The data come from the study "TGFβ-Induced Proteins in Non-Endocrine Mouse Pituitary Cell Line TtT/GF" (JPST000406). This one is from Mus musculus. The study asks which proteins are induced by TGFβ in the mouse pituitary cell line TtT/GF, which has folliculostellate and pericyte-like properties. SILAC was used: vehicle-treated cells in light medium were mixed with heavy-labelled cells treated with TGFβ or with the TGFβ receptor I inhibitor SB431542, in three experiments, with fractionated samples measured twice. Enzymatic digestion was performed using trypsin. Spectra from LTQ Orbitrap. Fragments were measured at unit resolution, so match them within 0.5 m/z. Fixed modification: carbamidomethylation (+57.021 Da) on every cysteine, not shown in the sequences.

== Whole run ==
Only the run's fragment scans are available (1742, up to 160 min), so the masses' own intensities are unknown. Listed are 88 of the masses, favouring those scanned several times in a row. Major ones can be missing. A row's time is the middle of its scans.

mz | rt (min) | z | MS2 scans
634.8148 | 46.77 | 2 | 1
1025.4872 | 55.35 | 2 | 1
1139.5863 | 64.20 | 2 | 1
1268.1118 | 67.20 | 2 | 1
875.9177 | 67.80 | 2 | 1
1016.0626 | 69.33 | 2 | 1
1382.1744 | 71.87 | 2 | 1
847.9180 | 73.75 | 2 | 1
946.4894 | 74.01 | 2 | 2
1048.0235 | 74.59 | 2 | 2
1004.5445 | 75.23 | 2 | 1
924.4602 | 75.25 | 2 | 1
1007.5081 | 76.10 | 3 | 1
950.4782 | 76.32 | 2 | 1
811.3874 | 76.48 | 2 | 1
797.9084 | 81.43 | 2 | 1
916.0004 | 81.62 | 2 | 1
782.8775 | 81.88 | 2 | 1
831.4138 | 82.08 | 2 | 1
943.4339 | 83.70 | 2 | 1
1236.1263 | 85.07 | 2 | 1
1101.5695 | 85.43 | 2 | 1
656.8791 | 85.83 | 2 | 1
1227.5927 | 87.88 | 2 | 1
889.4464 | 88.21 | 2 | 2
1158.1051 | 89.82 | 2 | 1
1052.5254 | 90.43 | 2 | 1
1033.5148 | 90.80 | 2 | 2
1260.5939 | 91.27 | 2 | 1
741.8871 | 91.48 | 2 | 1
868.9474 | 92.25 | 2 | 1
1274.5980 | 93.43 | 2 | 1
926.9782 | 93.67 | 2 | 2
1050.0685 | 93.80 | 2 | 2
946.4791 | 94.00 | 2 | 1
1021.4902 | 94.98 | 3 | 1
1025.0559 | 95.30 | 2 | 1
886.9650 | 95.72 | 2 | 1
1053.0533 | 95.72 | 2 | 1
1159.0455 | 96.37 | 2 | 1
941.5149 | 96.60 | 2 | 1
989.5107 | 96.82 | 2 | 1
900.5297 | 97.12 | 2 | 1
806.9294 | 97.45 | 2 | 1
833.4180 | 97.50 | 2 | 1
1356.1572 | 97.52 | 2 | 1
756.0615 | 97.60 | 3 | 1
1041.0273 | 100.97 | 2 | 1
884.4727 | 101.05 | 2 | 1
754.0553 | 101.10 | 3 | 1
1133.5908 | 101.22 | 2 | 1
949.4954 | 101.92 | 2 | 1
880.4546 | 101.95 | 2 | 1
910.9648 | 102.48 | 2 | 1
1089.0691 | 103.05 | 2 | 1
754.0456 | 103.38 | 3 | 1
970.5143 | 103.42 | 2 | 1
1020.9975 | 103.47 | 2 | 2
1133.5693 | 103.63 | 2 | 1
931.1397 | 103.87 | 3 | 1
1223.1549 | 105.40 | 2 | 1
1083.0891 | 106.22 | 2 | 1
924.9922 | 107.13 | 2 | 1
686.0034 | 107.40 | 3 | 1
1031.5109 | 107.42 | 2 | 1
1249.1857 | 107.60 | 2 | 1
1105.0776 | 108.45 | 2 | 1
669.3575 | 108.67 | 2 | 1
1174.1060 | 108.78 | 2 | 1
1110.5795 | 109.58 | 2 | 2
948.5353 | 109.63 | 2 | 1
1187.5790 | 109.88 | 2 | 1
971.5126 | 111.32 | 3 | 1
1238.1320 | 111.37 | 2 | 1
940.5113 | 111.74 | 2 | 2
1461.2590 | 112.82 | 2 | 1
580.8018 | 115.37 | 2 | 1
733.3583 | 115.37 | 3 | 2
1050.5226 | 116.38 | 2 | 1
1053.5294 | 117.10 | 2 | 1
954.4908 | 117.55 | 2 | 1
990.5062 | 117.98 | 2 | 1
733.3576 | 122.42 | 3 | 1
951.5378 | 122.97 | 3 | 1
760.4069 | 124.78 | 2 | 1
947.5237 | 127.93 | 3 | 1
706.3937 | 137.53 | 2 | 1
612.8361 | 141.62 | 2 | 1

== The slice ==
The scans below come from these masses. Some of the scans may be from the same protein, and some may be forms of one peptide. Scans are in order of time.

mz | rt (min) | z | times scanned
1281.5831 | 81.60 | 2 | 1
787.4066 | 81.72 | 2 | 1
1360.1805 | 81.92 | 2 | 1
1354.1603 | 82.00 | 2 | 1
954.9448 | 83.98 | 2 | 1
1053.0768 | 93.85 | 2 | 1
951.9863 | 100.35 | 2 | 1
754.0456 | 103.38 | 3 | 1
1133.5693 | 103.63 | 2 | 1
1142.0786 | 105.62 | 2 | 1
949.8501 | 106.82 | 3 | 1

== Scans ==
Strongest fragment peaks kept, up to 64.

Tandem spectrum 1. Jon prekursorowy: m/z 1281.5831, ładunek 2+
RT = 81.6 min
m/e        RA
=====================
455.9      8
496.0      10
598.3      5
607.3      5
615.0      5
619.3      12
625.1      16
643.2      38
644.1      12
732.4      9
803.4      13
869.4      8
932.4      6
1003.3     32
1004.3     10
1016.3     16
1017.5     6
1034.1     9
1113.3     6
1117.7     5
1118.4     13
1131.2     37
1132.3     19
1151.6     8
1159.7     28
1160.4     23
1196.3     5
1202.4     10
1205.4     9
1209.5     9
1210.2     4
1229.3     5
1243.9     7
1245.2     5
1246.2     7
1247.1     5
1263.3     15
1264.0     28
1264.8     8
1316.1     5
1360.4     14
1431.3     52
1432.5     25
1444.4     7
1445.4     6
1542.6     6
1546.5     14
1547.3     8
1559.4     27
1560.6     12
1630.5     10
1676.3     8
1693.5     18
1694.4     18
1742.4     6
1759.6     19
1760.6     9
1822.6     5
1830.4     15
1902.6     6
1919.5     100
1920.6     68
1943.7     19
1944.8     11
Best match: GSVHDFPEFDANQDAEALYTAMK[Label:13C(6)] [99%]
Peaks accounted for:
y4: 455.9
y5: 619.3
y6: 732.4
y7: 803.4
y8: 932.4
y9: 1003.3
y10: 1118.4
y12: 1360.4
y13: 1431.3
y14: 1546.5
y15: 1693.5
y16: 1822.6
y17: 1919.5
y18(2+): 1034.1
y20(2+): 1159.7
y21(2+): 1209.5
b5: 496.0
b6: 643.2
b8: 869.4
b9: 1016.3
b10: 1131.2
b11: 1202.4
b13: 1444.4
b14: 1559.4
b15: 1630.5
b16: 1759.6
b17: 1830.4
b18: 1943.7
b22(2+): 1205.4
y11-NH3: 1229.3
y17-NH3: 1902.6
y22-H2O(2+): 1243.9
b6-H2O: 625.1
b10-H2O: 1113.3
b14-NH3: 1542.6
b16-NH3: 1742.4
a6: 615.0
b6 M+1: 644.1
y9 M+1: 1004.3
b9 M+1: 1017.5
b10 M+1: 1132.3
y13 M+1: 1432.5
b13 M+1: 1445.4
y14 M+1: 1547.3
b14 M+1: 1560.6
y15 M+1: 1694.4
b16 M+1: 1760.6
y17 M+1: 1920.6
b18 M+1: 1944.8

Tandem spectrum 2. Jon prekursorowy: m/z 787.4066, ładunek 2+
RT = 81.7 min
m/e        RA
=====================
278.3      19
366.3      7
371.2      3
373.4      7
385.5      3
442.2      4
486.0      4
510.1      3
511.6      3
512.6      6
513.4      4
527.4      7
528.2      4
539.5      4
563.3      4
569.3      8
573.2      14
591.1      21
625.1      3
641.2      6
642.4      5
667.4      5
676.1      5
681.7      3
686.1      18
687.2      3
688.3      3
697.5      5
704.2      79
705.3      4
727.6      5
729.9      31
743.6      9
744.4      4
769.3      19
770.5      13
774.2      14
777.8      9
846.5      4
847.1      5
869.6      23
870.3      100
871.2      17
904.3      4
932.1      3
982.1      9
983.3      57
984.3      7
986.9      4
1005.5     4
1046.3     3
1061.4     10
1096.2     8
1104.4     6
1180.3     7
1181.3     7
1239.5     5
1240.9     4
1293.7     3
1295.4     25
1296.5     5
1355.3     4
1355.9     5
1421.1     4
Best match: AFDSGIIPMEFVNK[Label:13C(6)] [99%]
Peaks accounted for:
y7: 870.3
y8: 983.3
b6: 591.1
b7: 704.2
b10: 1061.4
b6-H2O: 573.2
b7-H2O: 686.1
a6: 563.3
a9: 904.3
b7-H2O M+1: 687.2
b7 M+1: 705.3
y7 M+1: 871.2
y8 M+1: 984.3

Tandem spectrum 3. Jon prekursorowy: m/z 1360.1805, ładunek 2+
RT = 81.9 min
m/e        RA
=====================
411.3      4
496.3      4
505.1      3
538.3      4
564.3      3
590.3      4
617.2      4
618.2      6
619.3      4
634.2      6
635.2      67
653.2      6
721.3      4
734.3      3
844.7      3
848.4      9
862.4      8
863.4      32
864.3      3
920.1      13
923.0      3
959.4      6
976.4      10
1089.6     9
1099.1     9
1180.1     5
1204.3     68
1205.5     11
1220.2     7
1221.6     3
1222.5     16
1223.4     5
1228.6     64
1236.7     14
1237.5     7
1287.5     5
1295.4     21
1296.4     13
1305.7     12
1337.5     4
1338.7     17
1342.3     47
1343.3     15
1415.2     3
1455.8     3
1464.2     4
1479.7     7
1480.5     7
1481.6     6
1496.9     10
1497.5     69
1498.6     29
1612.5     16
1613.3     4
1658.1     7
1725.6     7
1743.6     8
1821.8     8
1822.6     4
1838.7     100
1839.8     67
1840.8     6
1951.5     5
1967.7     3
Best match: EK[Label:13C(6)]PYFPIPEDCTFIQNVPLEDR[Label:13C(6)] [99%]
Peaks accounted for:
y4: 538.3
y5: 635.2
y6: 734.3
y7: 848.4
y8: 976.4
y10: 1236.7
y11: 1337.5
y12: 1497.5
y13: 1612.5
y15: 1838.7
y15(2+): 920.1
y19(2+): 1180.1
y20(2+): 1228.6
y21(2+): 1295.4
b10: 1222.5
b14: 1743.6
y5-H2O: 617.2
y5-NH3: 618.2
y8-NH3: 959.4
y12-H2O: 1479.7
y12-NH3: 1480.5
y14-H2O(2+): 862.4
y15-NH3: 1821.8
b5-H2O: 653.2
b7-H2O: 863.4
b10-H2O: 1204.3
b16-H2O: 1967.7
a4: 496.3
y9 or b9-H2O: 1089.6
b10 M+1: 1223.4
y10 M+1: 1237.5
y12-NH3 M+1: 1481.6
y12 M+1: 1498.6
y15 M+1: 1839.8

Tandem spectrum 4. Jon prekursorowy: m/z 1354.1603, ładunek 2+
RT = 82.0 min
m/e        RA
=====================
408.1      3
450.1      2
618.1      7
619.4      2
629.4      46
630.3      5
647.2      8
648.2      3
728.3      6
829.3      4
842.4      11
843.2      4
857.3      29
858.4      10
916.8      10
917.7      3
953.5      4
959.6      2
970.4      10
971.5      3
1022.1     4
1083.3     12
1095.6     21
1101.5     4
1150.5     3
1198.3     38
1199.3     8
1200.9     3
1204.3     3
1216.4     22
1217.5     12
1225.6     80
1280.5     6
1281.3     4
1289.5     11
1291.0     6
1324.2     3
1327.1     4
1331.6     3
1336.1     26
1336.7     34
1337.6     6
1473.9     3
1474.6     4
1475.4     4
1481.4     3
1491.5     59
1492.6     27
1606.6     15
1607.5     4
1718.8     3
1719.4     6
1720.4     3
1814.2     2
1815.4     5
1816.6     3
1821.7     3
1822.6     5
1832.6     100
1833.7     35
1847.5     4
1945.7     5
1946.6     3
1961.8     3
Best match: EKPYFPIPEDCTFIQNVPLEDR [99%]
Peaks accounted for:
y5: 629.4
y6: 728.3
y7: 842.4
y8: 970.4
y11: 1331.6
y12: 1491.5
y13: 1606.6
y15: 1832.6
y15(2+): 916.8
y16: 1945.7
y17(2+): 1022.1
y18(2+): 1095.6
y20(2+): 1225.6
y21(2+): 1289.5
b9: 1101.5
b10: 1216.4
y12-NH3: 1474.6
b5-H2O: 647.2
b7-H2O: 857.3
b10-H2O: 1198.3
b16-H2O: 1961.8
y9 or b9-H2O: 1083.3
y5 M+1: 630.3
y7 M+1: 843.2
y8 M+1: 971.5
b10 M+1: 1217.5
y12 M+1: 1492.6
y15 M+1: 1833.7
y16 M+1: 1946.6

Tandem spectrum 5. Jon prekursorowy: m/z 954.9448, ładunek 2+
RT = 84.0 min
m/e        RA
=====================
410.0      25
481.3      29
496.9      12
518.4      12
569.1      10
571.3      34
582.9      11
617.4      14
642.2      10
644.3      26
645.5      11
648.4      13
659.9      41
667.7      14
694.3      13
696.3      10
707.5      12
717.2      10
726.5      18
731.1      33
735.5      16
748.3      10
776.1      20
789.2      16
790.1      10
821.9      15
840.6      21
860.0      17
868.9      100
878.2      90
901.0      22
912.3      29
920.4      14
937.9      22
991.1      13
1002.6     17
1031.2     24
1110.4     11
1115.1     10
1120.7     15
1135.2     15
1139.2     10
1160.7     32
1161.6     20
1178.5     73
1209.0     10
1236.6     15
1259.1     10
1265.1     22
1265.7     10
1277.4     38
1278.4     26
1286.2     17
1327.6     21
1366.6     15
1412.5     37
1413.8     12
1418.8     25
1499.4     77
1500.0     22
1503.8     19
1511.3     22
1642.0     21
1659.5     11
Best match: GDPQVYEELFSYACPK[Label:13C(6)] [99%]
Peaks accounted for:
y3: 410.0
y4: 481.3
y5: 644.3
y6: 731.1
y7: 878.2
y8: 991.1
y11: 1412.5
y12: 1511.3
y14(2+): 868.9
b5: 496.9
b6: 659.9
b7: 789.2
b9: 1031.2
b10: 1178.5
b13: 1499.4
b14: 1659.5
b6-H2O: 642.2
y5 M+1: 645.5
b7 M+1: 790.1

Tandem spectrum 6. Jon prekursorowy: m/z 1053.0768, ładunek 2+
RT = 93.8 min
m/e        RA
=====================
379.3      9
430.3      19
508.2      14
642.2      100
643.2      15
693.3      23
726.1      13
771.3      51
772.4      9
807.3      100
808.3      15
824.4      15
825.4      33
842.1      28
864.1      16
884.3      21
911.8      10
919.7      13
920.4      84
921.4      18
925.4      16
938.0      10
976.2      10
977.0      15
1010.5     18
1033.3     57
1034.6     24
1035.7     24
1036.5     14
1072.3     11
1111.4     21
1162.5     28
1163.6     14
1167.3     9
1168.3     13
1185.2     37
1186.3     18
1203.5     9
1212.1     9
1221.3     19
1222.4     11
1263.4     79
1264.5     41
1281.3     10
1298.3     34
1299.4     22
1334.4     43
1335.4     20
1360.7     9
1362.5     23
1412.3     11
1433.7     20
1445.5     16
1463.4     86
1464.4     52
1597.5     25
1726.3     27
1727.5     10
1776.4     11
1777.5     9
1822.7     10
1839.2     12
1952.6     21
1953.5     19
Best match: IVENSEAVTEILNNAELLK[Label:13C(6)] [99%]
Peaks accounted for:
y3: 379.3
y6: 693.3
y7: 807.3
y8: 920.4
y9: 1033.3
y10: 1162.5
y11: 1263.4
y12: 1362.5
y13: 1433.7
y15(2+): 825.4
b8: 842.1
b10: 1072.3
b11: 1185.2
b12: 1298.3
b13: 1412.3
b15: 1597.5
b18: 1952.6
b7-NH3: 726.1
b11-H2O: 1167.3
b11-NH3: 1168.3
b12-NH3: 1281.3
b17-NH3: 1822.7
y4 or y9-H2O(2+): 508.2
y7 M+1: 808.3
y8 M+1: 921.4
y10 M+1: 1163.6
b11 M+1: 1186.3
y11 M+1: 1264.5
b12 M+1: 1299.4
b18 M+1: 1953.5

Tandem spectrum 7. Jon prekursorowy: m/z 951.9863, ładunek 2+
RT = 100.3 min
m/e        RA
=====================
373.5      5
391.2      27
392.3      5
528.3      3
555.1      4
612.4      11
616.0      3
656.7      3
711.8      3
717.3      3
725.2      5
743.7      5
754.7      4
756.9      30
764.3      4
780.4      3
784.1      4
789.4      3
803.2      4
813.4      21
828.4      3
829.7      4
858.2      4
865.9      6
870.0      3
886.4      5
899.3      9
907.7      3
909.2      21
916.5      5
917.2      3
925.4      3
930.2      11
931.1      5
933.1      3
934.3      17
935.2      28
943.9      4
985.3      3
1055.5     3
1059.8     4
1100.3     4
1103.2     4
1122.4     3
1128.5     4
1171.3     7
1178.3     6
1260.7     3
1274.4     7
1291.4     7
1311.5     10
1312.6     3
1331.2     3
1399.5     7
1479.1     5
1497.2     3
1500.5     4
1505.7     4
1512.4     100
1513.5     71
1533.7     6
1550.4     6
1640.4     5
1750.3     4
Best match: NYIPDEADFLLGMATVK[Label:13C(6)] [99%]
Peaks accounted for:
y5: 555.1
y6: 612.4
y7: 725.2
y9: 985.3
y10: 1100.3
y14: 1512.4
y14(2+): 756.9
y15(2+): 813.4
b3: 391.2
b7: 803.2
b10: 1178.3
b11: 1291.4
b14: 1550.4
b11-NH3: 1274.4
b3 M+1: 392.3
y14 M+1: 1513.5

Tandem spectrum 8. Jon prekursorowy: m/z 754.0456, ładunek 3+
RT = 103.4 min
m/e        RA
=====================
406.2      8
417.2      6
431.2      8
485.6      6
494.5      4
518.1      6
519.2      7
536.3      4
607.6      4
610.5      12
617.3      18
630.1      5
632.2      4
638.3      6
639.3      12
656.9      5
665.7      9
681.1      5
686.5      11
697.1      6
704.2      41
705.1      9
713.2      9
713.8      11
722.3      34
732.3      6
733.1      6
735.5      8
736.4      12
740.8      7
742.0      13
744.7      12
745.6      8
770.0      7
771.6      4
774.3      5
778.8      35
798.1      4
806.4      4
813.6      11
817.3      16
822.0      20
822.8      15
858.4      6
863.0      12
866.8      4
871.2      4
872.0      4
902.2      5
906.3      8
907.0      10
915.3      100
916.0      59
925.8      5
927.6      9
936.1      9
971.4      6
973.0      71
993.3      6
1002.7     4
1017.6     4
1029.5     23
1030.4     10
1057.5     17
Best match: DSLDPSFTHAMQLLSVEIEK [99%]
Peaks accounted for:
y4: 518.1
y5: 617.3
y6: 704.2
y7: 817.3
y15(2+): 866.8
y16(2+): 915.3
y17(2+): 973.0
y18(2+): 1029.5
b4: 431.2
b10(2+): 536.3
b12(2+): 665.7
b13(2+): 722.3
b14(2+): 778.8
b16(2+): 872.0
b17(2+): 936.1
b19(2+): 1057.5
b13-H2O(2+): 713.2
y6 M+1: 705.1

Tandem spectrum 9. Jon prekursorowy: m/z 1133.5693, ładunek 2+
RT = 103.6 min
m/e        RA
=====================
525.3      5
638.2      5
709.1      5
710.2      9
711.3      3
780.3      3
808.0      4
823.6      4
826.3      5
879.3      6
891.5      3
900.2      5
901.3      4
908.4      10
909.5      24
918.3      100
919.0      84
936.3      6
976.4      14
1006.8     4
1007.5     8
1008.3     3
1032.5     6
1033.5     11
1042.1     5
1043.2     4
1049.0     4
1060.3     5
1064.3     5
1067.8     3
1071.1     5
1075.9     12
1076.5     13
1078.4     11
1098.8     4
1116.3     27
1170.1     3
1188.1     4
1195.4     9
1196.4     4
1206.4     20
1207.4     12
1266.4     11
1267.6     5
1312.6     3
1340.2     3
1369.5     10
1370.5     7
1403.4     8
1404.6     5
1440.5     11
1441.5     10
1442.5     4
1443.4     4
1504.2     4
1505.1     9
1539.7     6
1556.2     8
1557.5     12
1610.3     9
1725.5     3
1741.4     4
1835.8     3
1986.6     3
Compared with scan 8, the neutral mass is about 6.01 Da heavier. Moved by the same mass, divided by the ion's charge: that scan's y6 to 710.2, y16(2+) to 918.3, y17(2+) to 976.4, y18(2+) to 1032.5.
Best match: DSLDPSFTHAMQLLSVEIEK[Label:13C(6)] [90%]
Peaks accounted for:
y6: 710.2
y8: 936.3
y9: 1064.3
y10: 1195.4
y11: 1266.4
y12: 1403.4
y14(2+): 826.3
y16: 1835.8
y16(2+): 918.3
y17(2+): 976.4
y18(2+): 1032.5
y19(2+): 1075.9
b10: 1071.1
b13: 1443.4
y16-H2O(2+): 909.5
b16-NH3: 1725.5
y6 M+1: 711.3
y10 M+1: 1196.4
y11 M+1: 1267.6

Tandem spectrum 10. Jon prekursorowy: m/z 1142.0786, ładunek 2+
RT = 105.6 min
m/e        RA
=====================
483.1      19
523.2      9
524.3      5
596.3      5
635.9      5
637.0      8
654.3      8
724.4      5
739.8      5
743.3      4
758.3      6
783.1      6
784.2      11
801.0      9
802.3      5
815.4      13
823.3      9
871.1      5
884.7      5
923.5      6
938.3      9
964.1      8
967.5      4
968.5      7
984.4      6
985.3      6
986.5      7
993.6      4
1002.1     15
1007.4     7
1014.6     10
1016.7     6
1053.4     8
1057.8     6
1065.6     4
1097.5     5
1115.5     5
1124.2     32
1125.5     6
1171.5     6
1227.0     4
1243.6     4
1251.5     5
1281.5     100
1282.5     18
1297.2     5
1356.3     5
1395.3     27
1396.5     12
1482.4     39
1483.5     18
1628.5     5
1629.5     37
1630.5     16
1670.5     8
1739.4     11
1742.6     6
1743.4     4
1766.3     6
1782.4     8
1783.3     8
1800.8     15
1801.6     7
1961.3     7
Best match: ELLNALFSNPMDDNLICAVK[Label:13C(6)] [99%]
Peaks accounted for:
y4: 483.1
y5: 596.3
y7: 823.3
y8: 938.3
y9: 1053.4
y11: 1281.5
y12: 1395.3
y13: 1482.4
y14: 1629.5
y14(2+): 815.4
y15: 1742.6
b6: 654.3
b7: 801.0
b9: 1002.1
b16: 1800.8
b5-H2O: 523.2
b6-NH3: 637.0
b7-H2O: 783.1
b7-NH3: 784.2
b8-NH3: 871.1
b9-H2O: 984.4
b15-NH3: 1670.5
y11 M+1: 1282.5
y13 M+1: 1483.5
y14 M+1: 1630.5
y15 M+1: 1743.4
b16 M+1: 1801.6

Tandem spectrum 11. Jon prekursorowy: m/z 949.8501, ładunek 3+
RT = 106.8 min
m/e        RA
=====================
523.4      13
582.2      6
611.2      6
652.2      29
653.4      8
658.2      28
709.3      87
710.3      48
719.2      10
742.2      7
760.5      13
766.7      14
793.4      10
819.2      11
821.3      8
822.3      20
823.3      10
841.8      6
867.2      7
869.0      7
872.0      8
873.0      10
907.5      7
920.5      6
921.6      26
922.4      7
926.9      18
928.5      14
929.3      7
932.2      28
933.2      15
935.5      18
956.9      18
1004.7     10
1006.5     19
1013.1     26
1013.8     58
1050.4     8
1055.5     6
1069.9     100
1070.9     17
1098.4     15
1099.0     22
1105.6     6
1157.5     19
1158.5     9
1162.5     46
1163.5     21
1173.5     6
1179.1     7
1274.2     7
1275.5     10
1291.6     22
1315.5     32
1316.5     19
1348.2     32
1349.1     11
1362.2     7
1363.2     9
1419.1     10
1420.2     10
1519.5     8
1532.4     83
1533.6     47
Best match: LLNQLQYCEEAGIPLVAIIGEQELK[Label:13C(6)] [99%]
Peaks accounted for:
y5: 652.2
y6: 709.3
y7: 822.3
y8: 935.5
y9: 1006.5
y10: 1105.6
y12: 1315.5
y12(2+): 658.2
b5: 582.2
b9: 1162.5
b13(2+): 766.7
b15(2+): 872.0
b16(2+): 921.6
b17(2+): 956.9
b18(2+): 1013.8
b20(2+): 1099.0
b24(2+): 1348.2
b19(2+) or y19(2+): 1069.9
b23(2+) or b10: 1291.6
y5 M+1: 653.4
y7 M+1: 823.3
b9 M+1: 1163.5
y12 M+1: 1316.5

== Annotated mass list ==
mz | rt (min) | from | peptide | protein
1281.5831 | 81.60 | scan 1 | GSVHDFPEFDANQDAEALYTAMK[Label:13C(6)] | Anxa6
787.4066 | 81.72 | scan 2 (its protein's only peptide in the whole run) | AFDSGIIPMEFVNK[Label:13C(6)] | Acly (rests on one peptide)
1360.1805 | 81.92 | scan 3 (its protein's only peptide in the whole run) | EK[Label:13C(6)]PYFPIPEDCTFIQNVPLEDR[Label:13C(6)] | Hnrnpu (rests on one peptide)
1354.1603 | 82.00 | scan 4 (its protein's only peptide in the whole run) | EKPYFPIPEDCTFIQNVPLEDR | Hnrnpu (rests on one peptide)
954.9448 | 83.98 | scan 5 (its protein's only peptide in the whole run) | GDPQVYEELFSYACPK[Label:13C(6)] | Eif3l (rests on one peptide)
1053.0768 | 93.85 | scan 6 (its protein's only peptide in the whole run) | IVENSEAVTEILNNAELLK[Label:13C(6)] | Psmd5 (rests on one peptide)
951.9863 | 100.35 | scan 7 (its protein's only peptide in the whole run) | NYIPDEADFLLGMATVK[Label:13C(6)] | Casp8 (rests on one peptide)
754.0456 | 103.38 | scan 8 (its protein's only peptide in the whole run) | DSLDPSFTHAMQLLSVEIEK | Khdrbs1 (rests on one peptide)
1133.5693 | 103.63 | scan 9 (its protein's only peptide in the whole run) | DSLDPSFTHAMQLLSVEIEK[Label:13C(6)] | Khdrbs1 (rests on one peptide)
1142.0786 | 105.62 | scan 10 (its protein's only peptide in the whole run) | ELLNALFSNPMDDNLICAVK[Label:13C(6)] | Paip1 (rests on one peptide)
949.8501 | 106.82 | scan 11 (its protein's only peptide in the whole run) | LLNQLQYCEEAGIPLVAIIGEQELK[Label:13C(6)] | Hars1 (rests on one peptide)